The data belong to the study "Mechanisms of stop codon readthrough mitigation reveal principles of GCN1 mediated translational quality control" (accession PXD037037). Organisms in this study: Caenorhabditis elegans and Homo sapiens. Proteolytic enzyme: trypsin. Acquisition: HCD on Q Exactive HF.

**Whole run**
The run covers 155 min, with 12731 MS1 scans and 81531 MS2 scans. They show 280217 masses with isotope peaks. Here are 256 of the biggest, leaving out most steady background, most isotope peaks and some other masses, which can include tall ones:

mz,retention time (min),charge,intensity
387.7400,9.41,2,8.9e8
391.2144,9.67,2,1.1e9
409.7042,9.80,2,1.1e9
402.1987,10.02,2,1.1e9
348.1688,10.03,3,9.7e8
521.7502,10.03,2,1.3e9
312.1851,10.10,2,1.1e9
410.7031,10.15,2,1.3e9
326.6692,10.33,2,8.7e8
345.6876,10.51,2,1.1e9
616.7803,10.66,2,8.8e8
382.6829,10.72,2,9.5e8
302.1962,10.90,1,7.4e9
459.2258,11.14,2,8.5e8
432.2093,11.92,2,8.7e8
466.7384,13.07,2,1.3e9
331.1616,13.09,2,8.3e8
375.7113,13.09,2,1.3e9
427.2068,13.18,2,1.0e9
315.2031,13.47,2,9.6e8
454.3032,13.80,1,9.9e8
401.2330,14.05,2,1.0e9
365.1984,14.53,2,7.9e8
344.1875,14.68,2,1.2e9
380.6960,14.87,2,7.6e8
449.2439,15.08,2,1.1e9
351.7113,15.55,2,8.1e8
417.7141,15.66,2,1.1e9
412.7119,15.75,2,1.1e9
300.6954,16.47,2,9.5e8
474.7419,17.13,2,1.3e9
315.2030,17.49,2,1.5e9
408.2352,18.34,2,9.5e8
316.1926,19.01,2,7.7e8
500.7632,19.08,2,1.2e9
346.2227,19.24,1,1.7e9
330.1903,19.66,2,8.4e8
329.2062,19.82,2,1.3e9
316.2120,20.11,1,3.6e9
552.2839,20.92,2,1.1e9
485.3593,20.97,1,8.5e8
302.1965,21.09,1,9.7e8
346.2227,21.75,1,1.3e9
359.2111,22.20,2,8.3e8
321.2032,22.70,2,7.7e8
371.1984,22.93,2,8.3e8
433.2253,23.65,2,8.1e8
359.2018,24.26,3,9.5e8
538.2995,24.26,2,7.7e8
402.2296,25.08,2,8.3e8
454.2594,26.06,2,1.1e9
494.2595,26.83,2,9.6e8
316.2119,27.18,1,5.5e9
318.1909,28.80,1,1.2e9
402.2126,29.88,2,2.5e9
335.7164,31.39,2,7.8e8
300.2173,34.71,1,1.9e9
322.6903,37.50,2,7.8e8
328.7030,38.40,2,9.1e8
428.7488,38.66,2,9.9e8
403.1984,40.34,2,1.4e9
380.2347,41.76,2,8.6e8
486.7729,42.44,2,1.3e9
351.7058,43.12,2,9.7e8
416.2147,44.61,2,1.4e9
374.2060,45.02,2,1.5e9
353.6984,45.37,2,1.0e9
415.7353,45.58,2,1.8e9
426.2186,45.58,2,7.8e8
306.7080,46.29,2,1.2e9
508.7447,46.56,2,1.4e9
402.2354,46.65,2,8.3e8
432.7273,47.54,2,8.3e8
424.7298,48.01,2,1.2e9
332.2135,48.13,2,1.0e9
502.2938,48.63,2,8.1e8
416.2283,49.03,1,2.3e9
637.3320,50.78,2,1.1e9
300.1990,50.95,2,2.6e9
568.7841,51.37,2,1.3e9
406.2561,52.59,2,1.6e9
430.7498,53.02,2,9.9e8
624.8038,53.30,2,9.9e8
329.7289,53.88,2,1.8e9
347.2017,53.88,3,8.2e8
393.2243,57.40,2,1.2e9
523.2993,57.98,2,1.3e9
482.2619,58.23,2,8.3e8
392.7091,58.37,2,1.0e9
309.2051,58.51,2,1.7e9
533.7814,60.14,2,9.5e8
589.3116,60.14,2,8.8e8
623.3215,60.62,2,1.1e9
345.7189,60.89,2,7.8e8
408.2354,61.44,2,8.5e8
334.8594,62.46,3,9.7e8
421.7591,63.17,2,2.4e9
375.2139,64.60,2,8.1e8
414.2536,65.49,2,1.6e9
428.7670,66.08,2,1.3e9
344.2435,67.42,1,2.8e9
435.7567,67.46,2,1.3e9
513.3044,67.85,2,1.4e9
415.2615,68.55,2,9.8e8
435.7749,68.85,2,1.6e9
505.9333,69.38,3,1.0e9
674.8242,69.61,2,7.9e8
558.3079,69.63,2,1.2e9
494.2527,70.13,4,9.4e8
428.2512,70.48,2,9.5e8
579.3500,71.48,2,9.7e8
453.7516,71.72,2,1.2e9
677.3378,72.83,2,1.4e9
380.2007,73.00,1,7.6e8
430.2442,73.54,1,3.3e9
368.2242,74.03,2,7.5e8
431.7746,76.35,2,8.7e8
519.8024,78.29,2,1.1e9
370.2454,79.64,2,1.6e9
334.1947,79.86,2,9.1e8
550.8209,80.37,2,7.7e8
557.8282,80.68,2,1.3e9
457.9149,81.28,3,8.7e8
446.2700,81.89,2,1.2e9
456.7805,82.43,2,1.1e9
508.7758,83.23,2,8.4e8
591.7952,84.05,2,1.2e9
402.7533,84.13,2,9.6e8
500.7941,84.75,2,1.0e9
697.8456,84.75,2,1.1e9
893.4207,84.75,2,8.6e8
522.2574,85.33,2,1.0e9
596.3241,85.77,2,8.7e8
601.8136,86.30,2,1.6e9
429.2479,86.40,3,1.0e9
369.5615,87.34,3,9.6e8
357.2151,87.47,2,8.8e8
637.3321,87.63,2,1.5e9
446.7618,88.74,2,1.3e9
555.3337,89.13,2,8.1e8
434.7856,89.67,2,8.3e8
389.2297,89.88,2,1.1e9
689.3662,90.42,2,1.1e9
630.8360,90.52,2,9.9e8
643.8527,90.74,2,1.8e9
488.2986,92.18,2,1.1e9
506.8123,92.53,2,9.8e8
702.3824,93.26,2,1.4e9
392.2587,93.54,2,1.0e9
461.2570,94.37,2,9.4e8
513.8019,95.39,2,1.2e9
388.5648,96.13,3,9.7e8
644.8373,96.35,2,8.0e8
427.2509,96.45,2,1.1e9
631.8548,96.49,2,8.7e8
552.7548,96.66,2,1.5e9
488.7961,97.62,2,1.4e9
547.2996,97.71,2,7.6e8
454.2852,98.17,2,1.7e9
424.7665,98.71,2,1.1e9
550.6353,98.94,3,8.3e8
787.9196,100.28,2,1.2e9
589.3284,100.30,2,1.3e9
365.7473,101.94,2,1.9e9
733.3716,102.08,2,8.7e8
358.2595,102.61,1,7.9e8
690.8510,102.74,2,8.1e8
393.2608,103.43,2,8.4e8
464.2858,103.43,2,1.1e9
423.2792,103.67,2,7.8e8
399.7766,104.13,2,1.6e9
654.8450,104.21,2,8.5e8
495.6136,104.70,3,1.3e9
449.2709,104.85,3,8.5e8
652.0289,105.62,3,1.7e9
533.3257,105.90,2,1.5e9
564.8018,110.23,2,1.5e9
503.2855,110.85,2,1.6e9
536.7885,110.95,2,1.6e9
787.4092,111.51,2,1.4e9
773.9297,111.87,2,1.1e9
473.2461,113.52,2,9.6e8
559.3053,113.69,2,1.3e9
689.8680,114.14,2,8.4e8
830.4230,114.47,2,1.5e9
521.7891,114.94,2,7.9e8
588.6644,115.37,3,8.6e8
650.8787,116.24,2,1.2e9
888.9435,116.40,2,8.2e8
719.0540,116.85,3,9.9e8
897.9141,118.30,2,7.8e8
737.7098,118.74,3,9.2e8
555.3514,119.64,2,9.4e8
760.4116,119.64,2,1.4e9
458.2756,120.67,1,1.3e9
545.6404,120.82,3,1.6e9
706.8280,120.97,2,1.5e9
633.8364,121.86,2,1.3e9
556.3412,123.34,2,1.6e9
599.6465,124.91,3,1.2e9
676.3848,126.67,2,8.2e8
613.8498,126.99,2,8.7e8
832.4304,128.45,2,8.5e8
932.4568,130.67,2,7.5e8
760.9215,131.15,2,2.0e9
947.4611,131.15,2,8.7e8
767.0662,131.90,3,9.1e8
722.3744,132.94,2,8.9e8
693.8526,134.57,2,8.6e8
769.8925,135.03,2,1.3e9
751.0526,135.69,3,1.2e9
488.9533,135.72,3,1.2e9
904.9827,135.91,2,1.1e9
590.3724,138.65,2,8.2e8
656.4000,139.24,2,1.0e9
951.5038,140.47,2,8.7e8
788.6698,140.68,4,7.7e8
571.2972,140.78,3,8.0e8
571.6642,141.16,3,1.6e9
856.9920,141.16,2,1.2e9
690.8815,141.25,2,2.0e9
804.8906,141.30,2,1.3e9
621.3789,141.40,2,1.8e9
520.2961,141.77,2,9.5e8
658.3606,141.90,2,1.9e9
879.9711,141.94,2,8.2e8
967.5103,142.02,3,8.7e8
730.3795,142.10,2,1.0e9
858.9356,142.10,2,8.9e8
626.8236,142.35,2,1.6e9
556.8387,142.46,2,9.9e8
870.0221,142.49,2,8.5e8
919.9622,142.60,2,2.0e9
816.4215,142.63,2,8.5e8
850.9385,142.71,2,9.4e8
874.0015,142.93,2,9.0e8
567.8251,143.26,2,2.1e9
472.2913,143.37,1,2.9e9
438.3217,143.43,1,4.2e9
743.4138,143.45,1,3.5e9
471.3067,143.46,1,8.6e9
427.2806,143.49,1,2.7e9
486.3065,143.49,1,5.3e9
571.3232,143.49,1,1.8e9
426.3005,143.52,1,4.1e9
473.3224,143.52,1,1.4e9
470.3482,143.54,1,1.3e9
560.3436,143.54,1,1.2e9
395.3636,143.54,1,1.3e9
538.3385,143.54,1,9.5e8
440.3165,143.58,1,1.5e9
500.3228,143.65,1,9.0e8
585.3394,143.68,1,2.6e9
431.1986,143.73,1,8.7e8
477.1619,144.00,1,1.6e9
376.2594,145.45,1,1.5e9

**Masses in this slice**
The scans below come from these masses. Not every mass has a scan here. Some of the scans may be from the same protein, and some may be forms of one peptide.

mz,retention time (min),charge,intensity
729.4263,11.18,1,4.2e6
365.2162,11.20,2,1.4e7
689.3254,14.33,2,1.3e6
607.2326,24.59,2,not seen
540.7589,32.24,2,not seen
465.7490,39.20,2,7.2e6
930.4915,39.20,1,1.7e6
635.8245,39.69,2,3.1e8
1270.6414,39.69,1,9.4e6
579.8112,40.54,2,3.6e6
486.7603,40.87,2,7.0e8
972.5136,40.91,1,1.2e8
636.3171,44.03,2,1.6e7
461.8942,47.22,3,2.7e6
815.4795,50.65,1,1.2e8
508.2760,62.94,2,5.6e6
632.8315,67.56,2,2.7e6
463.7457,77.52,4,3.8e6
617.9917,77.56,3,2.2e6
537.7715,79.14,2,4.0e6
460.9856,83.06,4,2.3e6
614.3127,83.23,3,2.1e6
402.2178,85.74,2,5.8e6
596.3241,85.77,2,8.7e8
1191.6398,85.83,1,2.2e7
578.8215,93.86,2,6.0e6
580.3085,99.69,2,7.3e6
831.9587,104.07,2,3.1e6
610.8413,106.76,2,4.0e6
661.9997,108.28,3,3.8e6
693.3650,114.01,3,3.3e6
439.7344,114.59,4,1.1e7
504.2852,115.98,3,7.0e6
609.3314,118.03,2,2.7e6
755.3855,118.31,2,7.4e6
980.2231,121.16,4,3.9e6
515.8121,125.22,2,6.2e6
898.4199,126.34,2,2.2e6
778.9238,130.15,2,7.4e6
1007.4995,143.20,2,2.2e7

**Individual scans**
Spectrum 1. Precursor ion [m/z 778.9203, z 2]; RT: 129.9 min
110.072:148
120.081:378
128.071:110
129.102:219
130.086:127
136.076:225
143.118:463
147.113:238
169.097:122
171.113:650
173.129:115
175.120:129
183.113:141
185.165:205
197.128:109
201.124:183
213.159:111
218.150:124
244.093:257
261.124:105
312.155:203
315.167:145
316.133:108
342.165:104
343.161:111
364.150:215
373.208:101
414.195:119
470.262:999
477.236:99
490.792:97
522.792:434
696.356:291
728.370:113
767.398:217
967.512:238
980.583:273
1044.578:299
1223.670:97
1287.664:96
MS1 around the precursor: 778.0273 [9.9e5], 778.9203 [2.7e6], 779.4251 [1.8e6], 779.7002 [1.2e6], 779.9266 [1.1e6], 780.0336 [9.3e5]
Matched peaks: 470.26 is y4 | 120.08 is imm(F) | 696.36 is y6 | 147.11 is y1 | 967.51 is y9 | 129.10 is y1-H2O | 767.40 is y7 | 364.15 is int. SEF | 312.16 is b3-H2O | 201.12 is b2 | 183.11 is b2-H2O | 130.09 is y1-NH3 | 173.13 is a2 | 373.21 is y3 | 477.24 is b4
Best hit: ISEFLSLAPEPPEK 90%
Protein: Probable ATP-dependent RNA helicase spindle-E (ythc-2, Q20644)

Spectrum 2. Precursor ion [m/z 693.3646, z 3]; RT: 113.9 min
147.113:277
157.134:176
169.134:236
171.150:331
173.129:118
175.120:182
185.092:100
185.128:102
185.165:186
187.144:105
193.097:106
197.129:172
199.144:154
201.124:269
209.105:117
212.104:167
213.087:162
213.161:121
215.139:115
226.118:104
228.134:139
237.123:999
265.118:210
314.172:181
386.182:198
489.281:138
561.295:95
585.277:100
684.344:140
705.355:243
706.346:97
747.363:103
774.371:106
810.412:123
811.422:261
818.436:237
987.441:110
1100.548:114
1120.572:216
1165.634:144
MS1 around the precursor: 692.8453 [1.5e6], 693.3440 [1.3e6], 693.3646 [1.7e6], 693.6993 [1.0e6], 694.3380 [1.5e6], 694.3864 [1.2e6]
Matched peaks: 171.15 is a2 | 147.11 is y1 | 201.12 is y2-NH3 | 705.36 is y6 | 818.44 is y7 | 314.17 is b3 | 199.14 is b2 | 1165.63 is y10 | 489.28 is y4
Best hit: VVDLQTQESFLITDDRAK 90%
Protein: VAB-10A protein (G5EEC3)

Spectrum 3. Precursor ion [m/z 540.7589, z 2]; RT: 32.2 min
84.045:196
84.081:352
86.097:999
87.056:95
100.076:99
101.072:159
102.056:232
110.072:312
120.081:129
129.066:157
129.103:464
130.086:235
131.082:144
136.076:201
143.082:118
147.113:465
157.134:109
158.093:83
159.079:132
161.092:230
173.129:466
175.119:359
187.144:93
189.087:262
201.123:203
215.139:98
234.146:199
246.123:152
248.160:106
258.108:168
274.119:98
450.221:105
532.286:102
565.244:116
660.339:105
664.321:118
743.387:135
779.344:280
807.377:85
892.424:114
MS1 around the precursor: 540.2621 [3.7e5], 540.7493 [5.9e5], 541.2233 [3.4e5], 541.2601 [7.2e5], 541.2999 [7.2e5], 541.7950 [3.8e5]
Matched peaks: 86.10 is imm(L/I) | 147.11 is y1 | 129.10 is y1-H2O | 84.08 is imm(K-NH3) | 779.34 is y7 | 189.09 is b2 | 130.09 is y1-NH3 | 102.06 is imm(E) | 161.09 is a2 | 234.15 is y2 | 84.05 is imm(E-H2O) | 664.32 is y6 | 565.24 is y5 | 892.42 is y8 | 450.22 is y4 | 274.12 is y5-H2O++
Best hit: TSIDVDSESK 99%
Protein: Epimerase domain-containing protein (perm-1, Q22090)

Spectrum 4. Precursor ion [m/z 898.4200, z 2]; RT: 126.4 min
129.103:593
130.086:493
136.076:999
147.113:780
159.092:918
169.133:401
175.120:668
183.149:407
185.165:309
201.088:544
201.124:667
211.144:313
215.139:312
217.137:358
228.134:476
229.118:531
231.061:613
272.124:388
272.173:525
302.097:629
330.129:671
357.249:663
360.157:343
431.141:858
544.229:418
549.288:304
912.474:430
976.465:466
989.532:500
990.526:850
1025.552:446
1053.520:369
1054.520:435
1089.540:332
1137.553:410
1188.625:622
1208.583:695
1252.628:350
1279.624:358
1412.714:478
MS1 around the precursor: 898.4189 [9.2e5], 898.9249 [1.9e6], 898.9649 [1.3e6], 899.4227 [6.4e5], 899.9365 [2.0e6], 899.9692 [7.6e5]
Matched peaks: 136.08 is imm(Y) | 431.14 is b4 | 147.11 is y1 | 357.25 is y3 | 302.10 is b3 | 231.06 is b2 | 129.10 is y1-H2O | 130.09 is y1-NH3 | 976.47 is y8 | 1025.55 is y9-CH4SO | 544.23 is b5 | 1089.54 is y9
Best hit: DDAELYIVEDEM[Oxidation]PIK 99%
Protein: Bifunctional purine biosynthesis protein ATIC (atic-1, Q95QQ4)

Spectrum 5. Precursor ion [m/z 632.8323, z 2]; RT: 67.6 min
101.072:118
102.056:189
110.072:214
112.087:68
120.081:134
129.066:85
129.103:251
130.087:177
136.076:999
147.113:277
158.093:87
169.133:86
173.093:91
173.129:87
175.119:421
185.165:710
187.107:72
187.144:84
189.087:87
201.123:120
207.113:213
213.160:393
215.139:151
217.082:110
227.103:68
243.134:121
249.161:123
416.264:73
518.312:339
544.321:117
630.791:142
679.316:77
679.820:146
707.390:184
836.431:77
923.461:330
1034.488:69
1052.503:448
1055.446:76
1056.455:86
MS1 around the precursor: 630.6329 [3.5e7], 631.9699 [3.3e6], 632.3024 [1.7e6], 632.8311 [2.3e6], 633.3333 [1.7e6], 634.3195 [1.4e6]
Matched peaks: 136.08 is imm(Y) | 185.17 is a2 | 1052.50 is y8 | 175.12 is y1 | 213.16 is b2 | 923.46 is y7 | 102.06 is imm(E) | 707.39 is y5 | 215.14 is int. LE-CO | 243.13 is int. LE | 101.07 is imm(Q) | 544.32 is y4 | 217.08 is int. ES | 158.09 is y1-NH3 | 189.09 is int. ES-CO | 836.43 is y6 | 416.26 is y3 | 1034.49 is y8-H2O | 112.09 is imm(R-NH3)
Best hit: VLESEYQQLR 99%
Protein: VAB-10A protein (G5EEC3)

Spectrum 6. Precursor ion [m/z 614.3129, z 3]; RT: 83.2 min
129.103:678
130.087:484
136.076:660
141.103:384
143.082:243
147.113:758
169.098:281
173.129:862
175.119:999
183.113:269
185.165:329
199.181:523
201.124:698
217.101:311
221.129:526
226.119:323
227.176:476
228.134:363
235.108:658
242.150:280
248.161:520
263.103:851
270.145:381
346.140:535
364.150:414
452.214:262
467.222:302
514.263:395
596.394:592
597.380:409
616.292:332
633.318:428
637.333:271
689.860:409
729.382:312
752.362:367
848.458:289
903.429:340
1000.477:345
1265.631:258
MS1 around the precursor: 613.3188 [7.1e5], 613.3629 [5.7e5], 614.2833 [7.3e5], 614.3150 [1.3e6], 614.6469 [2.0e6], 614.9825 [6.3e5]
Matched peaks: 263.10 is b2 | 147.11 is y1 | 129.10 is y1-H2O | 235.11 is a2 | 346.14 is b3-H2O | 248.16 is y2 | 130.09 is y1-NH3 | 633.32 is y11++ | 364.15 is b3 | 689.86 is y12++ | 514.26 is y4 | 1265.63 is y11
Best hit: FDTVLSSVNNHLHETK 90%
Protein: Copine family protein 1 (cpna-1, H2KYS8)

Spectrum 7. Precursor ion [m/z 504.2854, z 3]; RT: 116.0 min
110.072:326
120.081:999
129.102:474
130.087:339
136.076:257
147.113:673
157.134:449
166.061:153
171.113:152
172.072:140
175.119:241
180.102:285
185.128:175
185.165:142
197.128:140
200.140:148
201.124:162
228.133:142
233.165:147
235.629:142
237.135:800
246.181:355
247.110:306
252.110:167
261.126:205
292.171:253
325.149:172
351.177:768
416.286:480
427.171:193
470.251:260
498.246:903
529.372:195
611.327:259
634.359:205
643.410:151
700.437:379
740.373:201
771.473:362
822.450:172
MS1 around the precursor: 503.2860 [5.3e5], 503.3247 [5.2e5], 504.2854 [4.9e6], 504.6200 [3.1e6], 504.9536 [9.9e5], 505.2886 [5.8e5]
Matched peaks: 120.08 is imm(F) | 498.25 is b4 | 237.14 is b2 | 351.18 is b3 | 147.11 is y1 | 416.29 is y4 | 129.10 is y1-H2O | 700.44 is y7 | 771.47 is y8 | 246.18 is y2 | 130.09 is y1-NH3 | 110.07 is imm(H) | 470.25 is a4 | 611.33 is b5 | 740.37 is b6 | 529.37 is y5 | 252.11 is int. HN | 171.11 is int. LG | 643.41 is y6 | 200.14 is int. NL-CO | 228.13 is int. NL | 172.07 is int. GN
Best hit: VHNFLEAGNLGLVK 99%
Protein: VAB-10A protein (G5EEC3)

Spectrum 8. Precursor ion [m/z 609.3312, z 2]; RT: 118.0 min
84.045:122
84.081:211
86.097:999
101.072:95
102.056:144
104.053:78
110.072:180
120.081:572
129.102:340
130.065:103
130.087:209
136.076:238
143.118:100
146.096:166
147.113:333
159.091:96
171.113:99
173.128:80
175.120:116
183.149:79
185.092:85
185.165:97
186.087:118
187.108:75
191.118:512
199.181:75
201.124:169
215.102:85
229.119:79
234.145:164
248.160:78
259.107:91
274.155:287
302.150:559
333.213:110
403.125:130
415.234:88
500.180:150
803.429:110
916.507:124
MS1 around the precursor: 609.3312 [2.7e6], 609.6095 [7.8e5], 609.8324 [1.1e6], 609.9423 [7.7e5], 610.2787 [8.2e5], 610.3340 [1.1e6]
Matched peaks: 86.10 is imm(L/I) | 120.08 is imm(F) | 302.15 is b2 | 129.10 is y1-H2O | 147.11 is y1 | 274.16 is y5++ | 84.08 is imm(K-NH3) | 130.09 is y1-NH3 | 146.10 is a1 | 234.15 is y2 | 916.51 is y9 | 84.05 is imm(Q-NH3) | 186.09 is int. AN | 333.21 is y3 | 803.43 is y8 | 101.07 is imm(Q) | 415.23 is b3 | 215.10 is int. DV | 187.11 is int. VS
Best hit: [Delta:H(2)C(2)]-FQLANADVVSK 85%
Protein: ATP synthase-coupling factor 6, mitochondrial (atp-4, O16517)

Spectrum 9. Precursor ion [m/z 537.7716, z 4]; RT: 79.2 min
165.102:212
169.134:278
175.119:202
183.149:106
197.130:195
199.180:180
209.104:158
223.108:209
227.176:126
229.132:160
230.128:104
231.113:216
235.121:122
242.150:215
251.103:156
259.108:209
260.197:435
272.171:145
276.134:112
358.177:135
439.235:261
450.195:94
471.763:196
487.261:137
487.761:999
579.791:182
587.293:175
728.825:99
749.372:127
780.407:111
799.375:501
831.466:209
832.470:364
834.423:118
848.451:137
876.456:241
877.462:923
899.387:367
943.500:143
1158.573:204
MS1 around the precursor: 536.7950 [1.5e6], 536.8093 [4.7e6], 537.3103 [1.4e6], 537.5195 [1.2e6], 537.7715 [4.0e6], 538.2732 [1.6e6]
Matched peaks: 260.20 is y2 | 259.11 is b2-NH3 | 1158.57 is y11 | 579.79 is y11++ | 834.42 is b8-H2O | 276.13 is b2
Best hit: QFGVSYVAHPGGSVRDDDIK picked at isotope +1 60%
Protein: Bifunctional purine biosynthesis protein ATIC (atic-1, Q95QQ4), if the peptide is right

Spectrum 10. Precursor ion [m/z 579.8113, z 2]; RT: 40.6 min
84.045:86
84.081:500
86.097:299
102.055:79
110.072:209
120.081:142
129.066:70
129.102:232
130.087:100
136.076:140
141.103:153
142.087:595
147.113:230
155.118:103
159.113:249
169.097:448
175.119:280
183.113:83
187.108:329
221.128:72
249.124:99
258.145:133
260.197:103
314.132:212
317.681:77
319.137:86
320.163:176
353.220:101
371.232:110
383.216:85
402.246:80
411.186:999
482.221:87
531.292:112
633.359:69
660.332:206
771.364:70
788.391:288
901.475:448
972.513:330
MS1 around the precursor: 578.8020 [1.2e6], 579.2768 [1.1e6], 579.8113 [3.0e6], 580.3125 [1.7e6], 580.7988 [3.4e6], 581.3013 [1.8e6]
Matched peaks: 901.48 is y7 | 972.51 is y8 | 86.10 is imm(L/I) | 788.39 is y6 | 175.12 is y1 | 159.11 is a1 | 660.33 is y5 | 258.15 is b2 | 531.29 is y4 | 371.23 is b3 | 353.22 is b3-H2O | 84.05 is imm(E-H2O) | 402.25 is y3 | 102.06 is imm(E) | 771.36 is y6-NH3
Best hit: K[Carboxymethyl]ALQEELNR 75%
Protein: ATP synthase-coupling factor 6, mitochondrial (atp-4, O16517), if the peptide is right

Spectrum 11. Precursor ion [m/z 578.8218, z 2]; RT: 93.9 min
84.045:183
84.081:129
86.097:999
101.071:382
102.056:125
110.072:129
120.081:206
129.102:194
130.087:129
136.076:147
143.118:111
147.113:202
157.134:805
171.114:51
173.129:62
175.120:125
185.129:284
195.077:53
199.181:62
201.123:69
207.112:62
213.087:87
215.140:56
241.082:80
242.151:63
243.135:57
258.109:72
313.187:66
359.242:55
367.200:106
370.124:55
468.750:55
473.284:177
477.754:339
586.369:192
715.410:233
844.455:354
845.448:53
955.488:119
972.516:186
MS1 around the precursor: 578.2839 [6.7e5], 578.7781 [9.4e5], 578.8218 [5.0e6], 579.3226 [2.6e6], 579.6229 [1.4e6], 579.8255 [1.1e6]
Matched peaks: 86.10 is imm(L/I) | 157.13 is a2 | 101.07 is imm(Q) | 844.46 is y7 | 477.75 is b8++ | 185.13 is b2 | 715.41 is y6 | 586.37 is y5 | 972.52 is y8 | 84.05 is imm(E-H2O) | 473.28 is y4 | 102.06 is imm(E) | 955.49 is y8-NH3 | 258.11 is int. QE | 313.19 is b3 | 242.15 is int. LQ | 243.14 is int. EL | 215.14 is int. EL-CO | 359.24 is y3 | 468.75 is b8-H2O++
Best hit: ALQEELNRLA 99%
Protein: ATP synthase-coupling factor 6, mitochondrial (atp-4, O16517)

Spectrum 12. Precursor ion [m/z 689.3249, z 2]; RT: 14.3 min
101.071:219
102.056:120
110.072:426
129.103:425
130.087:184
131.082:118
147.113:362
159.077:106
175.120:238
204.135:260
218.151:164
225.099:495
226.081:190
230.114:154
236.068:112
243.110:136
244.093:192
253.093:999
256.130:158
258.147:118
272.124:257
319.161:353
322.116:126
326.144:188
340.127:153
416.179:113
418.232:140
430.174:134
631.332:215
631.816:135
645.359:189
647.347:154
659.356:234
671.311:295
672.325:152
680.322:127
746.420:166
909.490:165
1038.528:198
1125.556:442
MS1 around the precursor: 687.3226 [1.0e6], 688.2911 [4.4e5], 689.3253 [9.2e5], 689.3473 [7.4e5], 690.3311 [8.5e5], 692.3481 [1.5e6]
Matched peaks: 253.09 is b2 | 225.10 is a2 | 1125.56 is y10 | 110.07 is imm(H) | 129.10 is y1-H2O | 147.11 is y1 | 1038.53 is y9 | 130.09 is y1-NH3 | 746.42 is y7 | 909.49 is y8 | 218.15 is y2 | 647.35 is y6 | 340.13 is b3 | 631.82 is y11++ | 680.32 is precursor-H2O++ | 322.12 is b3-H2O | 102.06 is imm(E) | 131.08 is int. AS-CO | 258.15 is int. VAS | 159.08 is int. AS
Best hit: DHSEYVASRDAK 99%
Protein: ATP synthase-coupling factor 6, mitochondrial (atp-4, O16517)

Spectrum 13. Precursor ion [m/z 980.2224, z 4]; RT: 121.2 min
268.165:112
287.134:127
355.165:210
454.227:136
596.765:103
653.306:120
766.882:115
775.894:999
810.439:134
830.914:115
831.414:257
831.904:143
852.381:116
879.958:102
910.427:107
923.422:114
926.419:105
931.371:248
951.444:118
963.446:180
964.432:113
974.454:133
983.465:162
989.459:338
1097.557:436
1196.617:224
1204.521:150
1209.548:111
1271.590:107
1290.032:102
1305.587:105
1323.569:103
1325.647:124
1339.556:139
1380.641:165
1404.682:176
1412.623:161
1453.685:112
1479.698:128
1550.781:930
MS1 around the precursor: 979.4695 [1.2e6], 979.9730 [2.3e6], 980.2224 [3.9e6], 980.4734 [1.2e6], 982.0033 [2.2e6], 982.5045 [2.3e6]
Matched peaks: 775.89 is y15++ | 1550.78 is y15 | 1097.56 is y10 | 831.41 is y16-NH3++ | 1196.62 is y11 | 1380.64 is b12 | 983.47 is y19++ | 454.23 is int. PGAEV | 810.44 is y7 | 974.45 is y19-H2O++ | 1479.70 is b13 | 287.13 is int. SAQ | 1325.65 is y12 | 766.88 is y15-H2O++ | 830.91 is y16-H2O++ | 268.17 is b3-H2O | 910.43 is b8 | 926.42 is b16++
Best hit: ALTNESFFQRADVEENVESAQPGAEVGTEHNAELVK picked at isotope +2 70%; ALTNESFFQRADVEEN[Deamidated]VESAQPGAEVGTEHNAELVK picked at isotope +1 15%
Protein: Large ribosomal subunit protein mL44 (mrpl-44, P34384)

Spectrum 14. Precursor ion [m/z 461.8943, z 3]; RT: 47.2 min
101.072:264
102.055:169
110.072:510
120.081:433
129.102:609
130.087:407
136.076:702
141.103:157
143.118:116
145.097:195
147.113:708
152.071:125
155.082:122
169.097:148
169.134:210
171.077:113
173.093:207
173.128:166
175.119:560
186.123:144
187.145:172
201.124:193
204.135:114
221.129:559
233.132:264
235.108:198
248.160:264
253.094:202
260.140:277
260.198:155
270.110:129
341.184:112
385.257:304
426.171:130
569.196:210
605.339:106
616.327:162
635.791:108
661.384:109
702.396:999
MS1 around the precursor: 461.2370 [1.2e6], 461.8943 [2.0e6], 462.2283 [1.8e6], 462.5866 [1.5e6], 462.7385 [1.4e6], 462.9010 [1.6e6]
Matched peaks: 702.40 is y6 | 136.08 is imm(Y) | 175.12 is y1 | 110.07 is imm(H) | 385.26 is y3 | 201.12 is b2 | 173.13 is a2 | 270.11 is int. DPG | 635.79 is y11++ | 605.34 is y5
Best hit: ISDNHDPGYPIR 99%
Protein: L-2-hydroxyglutarate dehydrogenase, mitochondrial (Y45G12B.3, Q9N4Z0)

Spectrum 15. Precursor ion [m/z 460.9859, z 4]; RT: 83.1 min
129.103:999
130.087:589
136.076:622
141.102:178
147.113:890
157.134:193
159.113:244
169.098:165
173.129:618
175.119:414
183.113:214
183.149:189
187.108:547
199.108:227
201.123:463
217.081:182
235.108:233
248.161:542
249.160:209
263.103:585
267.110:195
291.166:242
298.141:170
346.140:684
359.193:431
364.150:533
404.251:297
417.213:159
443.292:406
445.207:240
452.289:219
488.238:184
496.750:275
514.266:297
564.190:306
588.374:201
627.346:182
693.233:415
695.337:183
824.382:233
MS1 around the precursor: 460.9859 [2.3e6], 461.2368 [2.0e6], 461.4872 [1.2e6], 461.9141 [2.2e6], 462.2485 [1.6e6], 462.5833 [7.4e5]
Same neutral mass as scan 6, at another charge and at about the same time. Shared peaks include scan 6's b2, b3, y1, y2 and y4.
Matched peaks: 129.10 is y1-H2O | 147.11 is y1 | 346.14 is b3-H2O | 173.13 is int. TV-CO | 130.09 is y1-NH3 | 263.10 is b2 | 187.11 is int. SV | 248.16 is y2 | 364.15 is b3 | 201.12 is int. TV | 359.19 is y3-H2O | 514.27 is y4 | 496.75 is y8++ | 159.11 is int. SV-CO | 445.21 is b4-H2O | 235.11 is a2 | 183.11 is int. TV-H2O | 267.11 is int. HE | 488.24 is y8-NH3++ | 627.35 is y5 | 217.08 is int. DT | 169.10 is int. SV-H2O
Best hit: FDTVLSSVNNHLHETK 90%
Protein: Copine family protein 1 (cpna-1, H2KYS8)

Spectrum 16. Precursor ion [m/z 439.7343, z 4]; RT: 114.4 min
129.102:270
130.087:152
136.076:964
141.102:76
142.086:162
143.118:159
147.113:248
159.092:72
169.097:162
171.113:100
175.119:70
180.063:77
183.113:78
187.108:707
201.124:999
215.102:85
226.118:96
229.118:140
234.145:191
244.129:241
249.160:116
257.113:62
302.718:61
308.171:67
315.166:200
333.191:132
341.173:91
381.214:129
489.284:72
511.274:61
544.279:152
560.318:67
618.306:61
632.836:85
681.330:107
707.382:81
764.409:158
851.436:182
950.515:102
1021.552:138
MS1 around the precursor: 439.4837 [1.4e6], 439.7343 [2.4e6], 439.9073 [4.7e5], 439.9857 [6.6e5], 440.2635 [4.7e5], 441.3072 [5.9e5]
Matched peaks: 136.08 is imm(Y) | 129.10 is y1-H2O | 147.11 is y1 | 851.44 is y6 | 130.09 is y1-NH3 | 950.52 is y7 | 159.09 is imm(W)
Best hit: KSYDLTPVDKFWQK picked at isotope +1 35%
Protein: Sec1 family domain-containing protein 1 (SCFD1, Q8WVM8, Homo sapiens), if the peptide is right

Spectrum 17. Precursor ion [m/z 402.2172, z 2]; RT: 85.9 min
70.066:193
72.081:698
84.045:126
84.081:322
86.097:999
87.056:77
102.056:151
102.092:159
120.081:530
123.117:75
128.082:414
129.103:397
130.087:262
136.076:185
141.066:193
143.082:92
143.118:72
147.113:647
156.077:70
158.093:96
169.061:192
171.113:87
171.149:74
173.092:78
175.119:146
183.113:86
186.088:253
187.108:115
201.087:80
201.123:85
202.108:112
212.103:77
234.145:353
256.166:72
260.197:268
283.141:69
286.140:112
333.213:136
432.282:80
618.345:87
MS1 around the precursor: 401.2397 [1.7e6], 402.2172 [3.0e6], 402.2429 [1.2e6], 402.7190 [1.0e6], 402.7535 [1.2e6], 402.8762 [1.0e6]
Relative to scan 8, this peptide measures about 414.23 Da lighter. Recurring here: that scan's y1, y2 and y3.
Matched peaks: 72.08 is imm(V) | 147.11 is y1 | 129.10 is y1-H2O | 234.15 is y2 | 84.08 is imm(K-NH3) | 130.09 is y1-NH3 | 186.09 is b2 | 169.06 is b2-NH3 | 333.21 is y3 | 286.14 is int. ADV | 158.09 is a2 | 618.35 is y6 | 432.28 is y4 | 87.06 is imm(N)
Best hit: ANADVVSK 99%
Protein: ATP synthase-coupling factor 6, mitochondrial (atp-4, O16517)

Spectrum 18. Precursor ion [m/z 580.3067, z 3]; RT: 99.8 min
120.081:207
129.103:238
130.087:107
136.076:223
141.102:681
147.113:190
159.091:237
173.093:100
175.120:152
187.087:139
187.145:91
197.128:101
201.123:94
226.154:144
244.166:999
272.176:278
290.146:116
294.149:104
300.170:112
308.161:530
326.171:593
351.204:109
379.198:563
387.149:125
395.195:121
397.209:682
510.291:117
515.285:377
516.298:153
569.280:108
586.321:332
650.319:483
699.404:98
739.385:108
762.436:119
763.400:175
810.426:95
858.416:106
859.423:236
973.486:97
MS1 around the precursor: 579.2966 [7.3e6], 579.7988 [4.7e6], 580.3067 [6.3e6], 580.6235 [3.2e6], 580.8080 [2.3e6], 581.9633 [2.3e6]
Matched peaks: -
Best hit: no confident match

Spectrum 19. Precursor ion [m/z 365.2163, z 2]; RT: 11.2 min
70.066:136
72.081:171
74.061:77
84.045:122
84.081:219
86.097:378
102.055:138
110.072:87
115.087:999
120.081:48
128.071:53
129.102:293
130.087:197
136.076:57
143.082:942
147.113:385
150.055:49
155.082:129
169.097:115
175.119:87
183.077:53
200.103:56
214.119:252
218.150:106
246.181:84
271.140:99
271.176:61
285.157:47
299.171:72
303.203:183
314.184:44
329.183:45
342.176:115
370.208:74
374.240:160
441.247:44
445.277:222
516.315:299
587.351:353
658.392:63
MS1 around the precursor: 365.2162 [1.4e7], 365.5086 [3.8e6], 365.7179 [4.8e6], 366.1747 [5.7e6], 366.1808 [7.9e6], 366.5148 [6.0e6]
Matched peaks: 115.09 is a2 | 143.08 is b2 | 147.11 is y1 | 587.35 is y7 | 516.32 is y6 | 129.10 is y1-H2O | 214.12 is b3 | 445.28 is y5 | 84.08 is imm(K-NH3) | 130.09 is y1-NH3 | 303.20 is y3 | 72.08 is imm(V) | 374.24 is y4 | 271.14 is int. AAAG | 246.18 is y2 | 299.17 is int. AAGV | 658.39 is y8 | 200.10 is int. AAG | 285.16 is b4
Best hit: AAAAAAGVK 99%
Protein: Large ribosomal subunit protein mL54 (mrpl-54, O17839)

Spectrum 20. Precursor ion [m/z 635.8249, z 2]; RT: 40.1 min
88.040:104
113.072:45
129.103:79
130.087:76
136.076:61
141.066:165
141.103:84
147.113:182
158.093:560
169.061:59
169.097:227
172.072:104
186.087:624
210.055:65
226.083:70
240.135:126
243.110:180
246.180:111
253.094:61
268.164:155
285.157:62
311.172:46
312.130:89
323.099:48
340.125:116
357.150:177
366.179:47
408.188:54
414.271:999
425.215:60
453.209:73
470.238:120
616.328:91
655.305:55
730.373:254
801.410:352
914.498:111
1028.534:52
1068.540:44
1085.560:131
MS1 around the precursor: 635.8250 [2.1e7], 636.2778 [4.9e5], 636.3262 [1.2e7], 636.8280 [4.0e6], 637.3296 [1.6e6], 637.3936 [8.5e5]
Matched peaks: 414.27 is y4 | 186.09 is b2 | 158.09 is a2 | 801.41 is y8 | 730.37 is y7 | 169.10 is int. PA | 147.11 is y1 | 243.11 is b3 | 357.15 is b4 | 268.16 is int. PAV | 1085.56 is y11 | 470.24 is b5 | 340.13 is b4-NH3 | 246.18 is y2 | 914.50 is y9 | 88.04 is imm(D) | 172.07 is int. GN | 616.33 is y6 | 141.10 is int. PA-CO | 129.10 is y1-H2O | 130.09 is y1-NH3 | 453.21 is b5-NH3 | 226.08 is b3-NH3 | 285.16 is int. GNL | 169.06 is b2-NH3 | 655.31 is b7 | 1028.53 is y10 | 1068.54 is y11-NH3
Best hit: NAGNLANSDPAVK 99%
Protein: ATP synthase-coupling factor 6, mitochondrial (atp-4, O16517)

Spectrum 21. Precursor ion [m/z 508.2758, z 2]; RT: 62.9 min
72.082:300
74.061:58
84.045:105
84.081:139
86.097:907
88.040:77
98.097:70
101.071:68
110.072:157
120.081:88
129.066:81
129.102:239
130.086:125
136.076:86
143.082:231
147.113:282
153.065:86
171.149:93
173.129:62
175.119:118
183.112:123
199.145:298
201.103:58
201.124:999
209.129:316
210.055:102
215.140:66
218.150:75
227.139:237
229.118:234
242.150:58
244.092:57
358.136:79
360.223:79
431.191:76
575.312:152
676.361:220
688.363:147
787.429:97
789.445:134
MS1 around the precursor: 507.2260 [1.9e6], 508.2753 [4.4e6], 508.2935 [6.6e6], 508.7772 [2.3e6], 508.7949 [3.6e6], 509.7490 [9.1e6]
Matched peaks: 201.12 is a2 | 86.10 is imm(L/I) | 72.08 is imm(V) | 147.11 is y1 | 129.10 is y1-H2O | 229.12 is b2 | 688.36 is y6 | 84.08 is imm(K-NH3) | 130.09 is y1-NH3 | 84.05 is imm(Q-NH3) | 787.43 is y7 | 358.14 is int. DQN | 88.04 is a1 | 218.15 is y2 | 101.07 is imm(Q) | 244.09 is int. DQ
Best hit: DLVDQNIAK 98%
Protein: Peptidase S28 (pcp-3, O02252)

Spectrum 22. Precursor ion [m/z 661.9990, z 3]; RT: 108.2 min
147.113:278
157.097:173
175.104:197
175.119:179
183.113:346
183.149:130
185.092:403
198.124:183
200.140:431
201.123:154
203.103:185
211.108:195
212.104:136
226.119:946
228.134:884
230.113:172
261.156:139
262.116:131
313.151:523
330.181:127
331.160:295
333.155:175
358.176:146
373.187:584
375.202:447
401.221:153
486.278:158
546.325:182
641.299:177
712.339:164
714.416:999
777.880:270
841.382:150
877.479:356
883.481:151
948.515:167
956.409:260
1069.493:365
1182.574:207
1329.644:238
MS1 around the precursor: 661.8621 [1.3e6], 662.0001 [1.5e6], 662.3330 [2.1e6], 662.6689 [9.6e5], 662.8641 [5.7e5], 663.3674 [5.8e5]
Matched peaks: 373.19 is int. PQF | 313.15 is b3-H2O | 375.20 is y3 | 185.09 is b2-H2O | 1069.49 is y9 | 331.16 is b3 | 147.11 is y1 | 777.88 is y13++ | 956.41 is y8 | 1329.64 is y11 | 1182.57 is y10 | 203.10 is b2 | 641.30 is y5 | 712.34 is y6 | 841.38 is y7 | 358.18 is y3-NH3 | 261.16 is y2
Best hit: TTQVPQFILDEAHENNK 99%
Protein: Probable ATP-dependent RNA helicase spindle-E (ythc-2, Q20644)
Probably co-isolated: LNFAYPATGLQK, 2+, precursor 661.86. Ions: 228.13 is b2 | 546.33 is y5 | 714.42 is y7 | 877.48 is y8 | 948.52 is y9

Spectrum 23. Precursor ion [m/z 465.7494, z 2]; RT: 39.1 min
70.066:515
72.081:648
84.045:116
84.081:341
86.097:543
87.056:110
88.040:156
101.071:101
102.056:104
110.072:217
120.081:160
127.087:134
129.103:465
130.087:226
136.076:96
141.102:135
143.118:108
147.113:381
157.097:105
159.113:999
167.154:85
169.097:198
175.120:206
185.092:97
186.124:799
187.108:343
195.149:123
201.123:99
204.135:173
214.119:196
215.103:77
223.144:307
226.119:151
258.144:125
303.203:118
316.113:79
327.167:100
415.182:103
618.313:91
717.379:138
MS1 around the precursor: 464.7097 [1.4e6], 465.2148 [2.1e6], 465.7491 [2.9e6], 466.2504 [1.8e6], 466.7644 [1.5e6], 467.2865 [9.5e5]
Matched peaks: 186.12 is a2 | 72.08 is imm(V) | 129.10 is y1-H2O | 147.11 is y1 | 187.11 is y2-NH3 | 84.08 is imm(K-NH3) | 130.09 is y1-NH3 | 214.12 is b2 | 204.14 is y2 | 88.04 is imm(D) | 717.38 is y7 | 303.20 is y3 | 84.05 is imm(E-H2O) | 87.06 is a1 | 102.06 is imm(E) | 415.18 is int. VDAE | 618.31 is y6 | 316.11 is int. DAE
Best hit: NVVDAEVGK 99%
Protein: Large ribosomal subunit protein mL44 (mrpl-44, P34384)

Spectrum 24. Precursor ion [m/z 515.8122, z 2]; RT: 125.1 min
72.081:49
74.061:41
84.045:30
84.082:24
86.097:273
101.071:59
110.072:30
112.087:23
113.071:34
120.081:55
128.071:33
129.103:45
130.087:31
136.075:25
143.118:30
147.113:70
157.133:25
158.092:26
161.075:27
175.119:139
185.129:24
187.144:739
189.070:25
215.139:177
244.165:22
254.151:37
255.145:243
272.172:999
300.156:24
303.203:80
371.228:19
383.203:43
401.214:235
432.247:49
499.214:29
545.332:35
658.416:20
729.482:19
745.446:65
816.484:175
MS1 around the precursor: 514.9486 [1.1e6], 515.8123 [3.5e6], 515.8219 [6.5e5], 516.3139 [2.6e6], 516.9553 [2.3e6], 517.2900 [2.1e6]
Matched peaks: 187.14 is a2 | 86.10 is imm(L/I) | 215.14 is b2 | 816.48 is y8 | 303.20 is y3 | 147.11 is y1 | 745.45 is y7 | 72.08 is imm(V) | 432.25 is y4 | 129.10 is y1-H2O | 74.06 is a1 | 545.33 is y5 | 130.09 is y1-NH3 | 84.05 is imm(E-H2O) | 157.13 is int. LA-CO | 300.16 is int. LEG | 185.13 is int. LA | 84.08 is imm(K-NH3) | 658.42 is y6
Best hit: TLASLLEGVK 99%
Protein: ATP synthase-coupling factor 6, mitochondrial (atp-4, O16517)

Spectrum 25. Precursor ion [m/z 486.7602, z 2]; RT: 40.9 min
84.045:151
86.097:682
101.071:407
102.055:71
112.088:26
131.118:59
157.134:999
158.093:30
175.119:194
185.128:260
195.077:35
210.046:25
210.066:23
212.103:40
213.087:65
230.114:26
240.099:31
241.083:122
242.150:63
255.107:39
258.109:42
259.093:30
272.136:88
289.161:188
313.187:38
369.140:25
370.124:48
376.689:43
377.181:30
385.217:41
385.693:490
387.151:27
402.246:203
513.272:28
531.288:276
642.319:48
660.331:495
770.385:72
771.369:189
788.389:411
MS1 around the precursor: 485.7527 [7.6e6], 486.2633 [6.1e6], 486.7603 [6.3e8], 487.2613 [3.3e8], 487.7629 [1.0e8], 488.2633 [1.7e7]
Compared with scan 11, the neutral mass is about 184.12 Da lighter. The peaks in common include scan 11's b2 and b3. Shifted by that mass: that scan's y3 to 175.12 (y1 here), y4 to 289.16 (y2 here), y5 to 402.25 (y3 here), y6 to 531.29 (y4 here), y7 to 660.33 (y5 here).
Matched peaks: 157.13 is a2 | 86.10 is imm(L/I) | 660.33 is y5 | 385.69 is y6-H2O++ | 788.39 is y6 | 101.07 is imm(Q) | 531.29 is y4 | 185.13 is b2 | 402.25 is y3 | 175.12 is y1 | 771.37 is y6-NH3 | 289.16 is y2 | 84.05 is imm(E-H2O) | 241.08 is int. EE-H2O | 272.14 is y2-NH3 | 770.39 is y6-H2O | 102.06 is imm(E) | 242.15 is int. LQ | 642.32 is y5-H2O | 258.11 is int. QE | 385.22 is y3-NH3 | 313.19 is b3 | 240.10 is int. QE-H2O | 158.09 is y1-NH3 | 259.09 is int. EE | 387.15 is int. QEE | 230.11 is int. QE-CO | 112.09 is imm(R-NH3) | 369.14 is int. QEE-H2O
Best hit: ALQEELNR 99%
Protein: ATP synthase-coupling factor 6, mitochondrial (atp-4, O16517)

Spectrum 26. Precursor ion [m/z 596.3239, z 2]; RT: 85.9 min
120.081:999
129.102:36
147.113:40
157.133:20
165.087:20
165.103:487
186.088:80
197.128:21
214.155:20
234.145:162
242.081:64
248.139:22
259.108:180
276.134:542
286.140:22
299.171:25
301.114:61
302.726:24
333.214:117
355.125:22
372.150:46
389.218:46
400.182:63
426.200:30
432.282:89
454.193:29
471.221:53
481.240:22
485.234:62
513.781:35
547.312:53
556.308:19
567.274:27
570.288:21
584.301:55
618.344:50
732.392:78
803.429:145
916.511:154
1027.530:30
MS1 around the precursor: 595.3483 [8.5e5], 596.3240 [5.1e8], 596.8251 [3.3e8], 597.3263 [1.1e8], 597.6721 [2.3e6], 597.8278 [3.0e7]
Relative to scan 8, the neutral mass is about 26.01 Da lighter. The peaks in common include that scan's y1, y2, y3, y8 and y9. Moved by the same mass: that scan's b2 to 276.13, b3 to 389.22.
Matched peaks: 120.08 is imm(F) | 276.13 is b2 | 259.11 is b2-NH3 | 234.15 is y2 | 916.51 is y9 | 803.43 is y8 | 333.21 is y3 | 432.28 is y4 | 186.09 is int. AN | 732.39 is y7 | 400.18 is int. NADV | 301.11 is int. NAD | 547.31 is y5 | 618.34 is y6 | 389.22 is b3 | 372.15 is int. ANAD | 147.11 is y1 | 129.10 is y1-H2O | 513.78 is y10-H2O++ | 1027.53 is b10-H2O | 299.17 is int. LAN | 248.14 is a2 | 286.14 is int. ADV
Best hit: FQLANADVVSK 99%
Protein: ATP synthase-coupling factor 6, mitochondrial (atp-4, O16517)

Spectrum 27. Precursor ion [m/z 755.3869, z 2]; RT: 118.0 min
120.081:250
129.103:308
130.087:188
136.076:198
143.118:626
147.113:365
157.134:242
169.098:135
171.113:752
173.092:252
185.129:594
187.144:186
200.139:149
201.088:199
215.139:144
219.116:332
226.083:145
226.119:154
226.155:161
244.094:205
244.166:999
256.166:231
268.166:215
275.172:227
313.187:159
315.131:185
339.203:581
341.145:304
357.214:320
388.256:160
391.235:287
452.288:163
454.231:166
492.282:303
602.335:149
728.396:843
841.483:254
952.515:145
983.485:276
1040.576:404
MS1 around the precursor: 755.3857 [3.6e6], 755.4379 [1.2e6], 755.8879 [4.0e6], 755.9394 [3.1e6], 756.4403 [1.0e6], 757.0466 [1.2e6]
Matched peaks: 244.17 is y2 | 171.11 is b2 | 143.12 is a2 | 147.11 is y1 | 129.10 is y1-H2O | 492.28 is y4 | 391.24 is y3 | 983.49 is y8 | 120.08 is imm(F) | 136.08 is imm(Y) | 130.09 is y1-NH3 | 315.13 is int. AEN | 226.16 is y2-H2O
Best hit: VAENLDNYVTFPK 99%
Protein: Multifunctional fusion protein (alh-6, G5EC31)

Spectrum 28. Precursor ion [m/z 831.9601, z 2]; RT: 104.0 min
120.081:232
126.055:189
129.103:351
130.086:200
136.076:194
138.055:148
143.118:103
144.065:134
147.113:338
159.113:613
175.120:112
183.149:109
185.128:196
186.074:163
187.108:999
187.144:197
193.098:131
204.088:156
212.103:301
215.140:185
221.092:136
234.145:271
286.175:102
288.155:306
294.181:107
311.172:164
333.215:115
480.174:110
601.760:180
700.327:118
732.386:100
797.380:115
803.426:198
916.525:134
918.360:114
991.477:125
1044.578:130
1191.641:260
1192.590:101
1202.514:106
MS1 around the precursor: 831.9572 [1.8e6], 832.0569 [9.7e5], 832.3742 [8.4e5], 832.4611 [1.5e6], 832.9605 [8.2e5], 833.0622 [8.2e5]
Relative to scan 26, this peptide measures about 471.27 Da heavier. Shared peaks include scan 26's y1, y2, y3, y7, y8 and y9.
Matched peaks: 129.10 is y1-H2O | 147.11 is y1 | 234.15 is y2 | 1191.64 is y11 | 120.08 is imm(F) | 130.09 is y1-NH3 | 803.43 is y8 | 185.13 is b2 | 916.53 is y9 | 1044.58 is y10 | 333.22 is y3 | 286.18 is b3 | 732.39 is y7
Best hit: LATK[Carboxymethyl]FQLANADVVSK 75%
Protein: ATP synthase-coupling factor 6, mitochondrial (atp-4, O16517), if the peptide is right

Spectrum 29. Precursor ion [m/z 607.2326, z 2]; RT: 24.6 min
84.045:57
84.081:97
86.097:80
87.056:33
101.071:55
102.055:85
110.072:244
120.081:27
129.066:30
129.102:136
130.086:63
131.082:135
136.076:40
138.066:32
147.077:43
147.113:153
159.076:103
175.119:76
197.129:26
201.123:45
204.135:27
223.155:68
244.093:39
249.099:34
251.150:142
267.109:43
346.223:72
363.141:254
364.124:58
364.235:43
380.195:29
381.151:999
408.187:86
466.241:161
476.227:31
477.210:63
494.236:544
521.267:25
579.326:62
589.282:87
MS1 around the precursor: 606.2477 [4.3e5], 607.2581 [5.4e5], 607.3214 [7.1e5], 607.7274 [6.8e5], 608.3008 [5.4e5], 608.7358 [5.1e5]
Matched peaks: -
Best hit: no reliable match

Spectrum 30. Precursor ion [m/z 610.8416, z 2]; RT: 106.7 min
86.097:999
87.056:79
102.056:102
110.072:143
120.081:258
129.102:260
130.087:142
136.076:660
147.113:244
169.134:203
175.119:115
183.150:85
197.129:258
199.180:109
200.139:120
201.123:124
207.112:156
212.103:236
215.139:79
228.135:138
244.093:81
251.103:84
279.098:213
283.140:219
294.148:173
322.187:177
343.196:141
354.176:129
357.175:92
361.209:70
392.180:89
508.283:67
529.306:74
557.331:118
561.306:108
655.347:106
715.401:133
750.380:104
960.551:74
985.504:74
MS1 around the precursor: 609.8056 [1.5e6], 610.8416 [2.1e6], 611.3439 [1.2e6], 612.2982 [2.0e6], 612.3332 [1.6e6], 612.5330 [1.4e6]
Matched peaks: 86.10 is imm(L/I) | 129.10 is y1-H2O | 120.08 is imm(F) | 197.13 is b2 | 147.11 is y1 | 283.14 is int. PNA | 169.13 is a2 | 294.15 is y2 | 130.09 is y1-NH3 | 354.18 is int. PNAA | 561.31 is y10++ | 655.35 is y5 | 87.06 is imm(N) | 960.55 is y9-CH4SO | 529.31 is y10-CH4SO++ | 508.28 is y4
Best hit: VPNAAIFTIM[Oxidation]K 99%
Protein: Probable DNA-directed RNA polymerase II subunit RPB11 (rpb-11, Q9XVH6)

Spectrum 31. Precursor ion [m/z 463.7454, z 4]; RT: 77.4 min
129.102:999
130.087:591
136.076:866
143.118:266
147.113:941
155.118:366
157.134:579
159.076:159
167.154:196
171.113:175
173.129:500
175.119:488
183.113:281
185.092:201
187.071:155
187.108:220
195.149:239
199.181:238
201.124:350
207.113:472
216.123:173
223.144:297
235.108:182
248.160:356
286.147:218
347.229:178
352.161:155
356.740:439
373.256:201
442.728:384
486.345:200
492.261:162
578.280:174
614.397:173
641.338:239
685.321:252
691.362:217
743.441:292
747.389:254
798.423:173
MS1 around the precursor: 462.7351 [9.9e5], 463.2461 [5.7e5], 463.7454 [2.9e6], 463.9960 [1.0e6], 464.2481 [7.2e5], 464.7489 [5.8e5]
Matched peaks: 129.10 is y1-H2O | 147.11 is y1 | 130.09 is y1-NH3 | 157.13 is a2 | 442.73 is y8++ | 248.16 is y2 | 747.39 is y7 | 641.34 is b6 | 347.23 is y3 | 492.26 is y9++ | 352.16 is int. DVH
Best hit: AIRDQGIDVHDVADVTK 90%
Protein: Bifunctional purine biosynthesis protein ATIC (atic-1, Q95QQ4)

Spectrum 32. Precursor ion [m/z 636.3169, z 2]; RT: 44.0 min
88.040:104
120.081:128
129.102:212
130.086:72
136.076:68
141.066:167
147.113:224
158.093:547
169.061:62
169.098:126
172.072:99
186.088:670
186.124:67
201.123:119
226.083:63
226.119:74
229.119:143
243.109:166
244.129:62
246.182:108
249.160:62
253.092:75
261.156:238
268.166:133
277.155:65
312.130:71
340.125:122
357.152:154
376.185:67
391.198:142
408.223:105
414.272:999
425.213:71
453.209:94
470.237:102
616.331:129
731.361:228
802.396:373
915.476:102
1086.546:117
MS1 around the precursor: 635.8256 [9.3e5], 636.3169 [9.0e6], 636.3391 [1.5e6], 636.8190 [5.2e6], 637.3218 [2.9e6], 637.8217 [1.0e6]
Relative to scan 20, this peptide measures about 0.98 Da heavier. Recurring here: scan 20's b2, b3, b4, b5, y1, y2, y4 and y6. Shifted by that mass: scan 20's y7 to 731.36, y8 to 802.40, y9 to 915.48, y11 to 1086.55.
Matched peaks: 414.27 is y4 | 186.09 is b2 | 158.09 is a2 | 802.40 is y8 | 731.36 is y7 | 147.11 is y1 | 129.10 is y1-H2O | 243.11 is b3 | 357.15 is b4 | 268.17 is int. PAV | 616.33 is y6 | 169.10 is int. PA | 340.13 is b4-NH3 | 1086.55 is y11 | 246.18 is y2 | 88.04 is imm(D) | 470.24 is b5 | 915.48 is y9 | 172.07 is int. GN | 453.21 is b5-NH3 | 130.09 is y1-NH3 | 226.08 is b3-NH3 | 169.06 is b2-NH3
Best hit: NAGNLAN[Deamidated]SDPAVK 99%
Protein: ATP synthase-coupling factor 6, mitochondrial (atp-4, O16517)

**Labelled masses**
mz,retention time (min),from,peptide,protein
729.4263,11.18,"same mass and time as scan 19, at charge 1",AAAAAAGVK,mrpl-54
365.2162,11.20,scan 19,AAAAAAGVK,mrpl-54
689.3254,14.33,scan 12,DHSEYVASRDAK,atp-4
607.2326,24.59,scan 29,unlabelled,-
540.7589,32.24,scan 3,TSIDVDSESK,perm-1
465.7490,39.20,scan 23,NVVDAEVGK,mrpl-44
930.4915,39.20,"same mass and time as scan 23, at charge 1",NVVDAEVGK,mrpl-44
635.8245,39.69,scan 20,NAGNLANSDPAVK,atp-4
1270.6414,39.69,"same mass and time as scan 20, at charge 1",NAGNLANSDPAVK,atp-4
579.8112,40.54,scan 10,K[Carboxymethyl]ALQEELNR (uncertain),"atp-4, if the peptide is right"
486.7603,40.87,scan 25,ALQEELNR,atp-4
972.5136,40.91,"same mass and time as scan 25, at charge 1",ALQEELNR,atp-4
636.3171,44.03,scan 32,NAGNLAN[Deamidated]SDPAVK,atp-4
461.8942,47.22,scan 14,ISDNHDPGYPIR,Y45G12B.3
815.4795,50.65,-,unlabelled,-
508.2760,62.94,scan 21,DLVDQNIAK,pcp-3
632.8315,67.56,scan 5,VLESEYQQLR,VAB-10A protein (G5EEC3)
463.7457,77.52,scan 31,AIRDQGIDVHDVADVTK,atic-1
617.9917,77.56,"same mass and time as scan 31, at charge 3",AIRDQGIDVHDVADVTK,atic-1
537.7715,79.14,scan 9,QFGVSYVAHPGGSVRDDDIK picked at isotope +1 (uncertain),"atic-1, if the peptide is right"
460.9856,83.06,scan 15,FDTVLSSVNNHLHETK,cpna-1
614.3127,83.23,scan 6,FDTVLSSVNNHLHETK,cpna-1
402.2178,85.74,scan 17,ANADVVSK,atp-4
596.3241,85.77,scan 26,FQLANADVVSK,atp-4
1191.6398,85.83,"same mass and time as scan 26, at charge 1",FQLANADVVSK,atp-4
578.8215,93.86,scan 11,ALQEELNRLA,atp-4
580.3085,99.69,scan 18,unlabelled,-
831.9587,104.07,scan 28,LATK[Carboxymethyl]FQLANADVVSK (uncertain),"atp-4, if the peptide is right"
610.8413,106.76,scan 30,VPNAAIFTIM[Oxidation]K,rpb-11
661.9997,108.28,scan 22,TTQVPQFILDEAHENNK,ythc-2
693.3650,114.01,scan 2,VVDLQTQESFLITDDRAK,VAB-10A protein (G5EEC3)
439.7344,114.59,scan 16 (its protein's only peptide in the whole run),KSYDLTPVDKFWQK picked at isotope +1 (only a guess),"SCFD1, if the peptide is right (rests on one peptide)"
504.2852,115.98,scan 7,VHNFLEAGNLGLVK,VAB-10A protein (G5EEC3)
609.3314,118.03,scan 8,[Delta:H(2)C(2)]-FQLANADVVSK,atp-4
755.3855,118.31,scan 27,VAENLDNYVTFPK,alh-6
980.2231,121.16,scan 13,ALTNESFFQRADVEENVESAQPGAEVGTEHNAELVK picked at isotope +2 (uncertain),mrpl-44
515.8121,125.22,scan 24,TLASLLEGVK,atp-4
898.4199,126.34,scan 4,DDAELYIVEDEM[Oxidation]PIK,atic-1
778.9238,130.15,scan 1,ISEFLSLAPEPPEK,ythc-2
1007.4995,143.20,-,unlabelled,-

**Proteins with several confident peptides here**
- Scans 1 and 22: 2 peptides of Probable ATP-dependent RNA helicase spindle-E (ythc-2, Q20644). These scans cover residues 211-227 and 811-824 of its 1425 residues.
- Scans 2, 5 and 7: 3 peptides of VAB-10A protein (G5EEC3). These scans cover residues 611-620, 1951-1968 and 2533-2546 of its 3436 residues.
- Scans 4 and 31: 2 peptides of Bifunctional purine biosynthesis protein ATIC (atic-1, Q95QQ4). These scans cover residues 41-57 and 215-229 of its 594 residues. Scan 9 may belong here too.
- Scans 8, 11, 12, 17, 20, 24, 25, 26 and 32: 7 peptides of ATP synthase-coupling factor 6, mitochondrial (atp-4, O16517). These scans cover residues 36-48, 50-59, 62-72, 94-103 and 105-116 of its 129 residues. Scans 10 and 28 may belong here too.
- Scans 13 and 23: 2 peptides of Large ribosomal subunit protein mL44 (mrpl-44, P34384). These scans cover residues 81-116 and 354-362 of its 394 residues.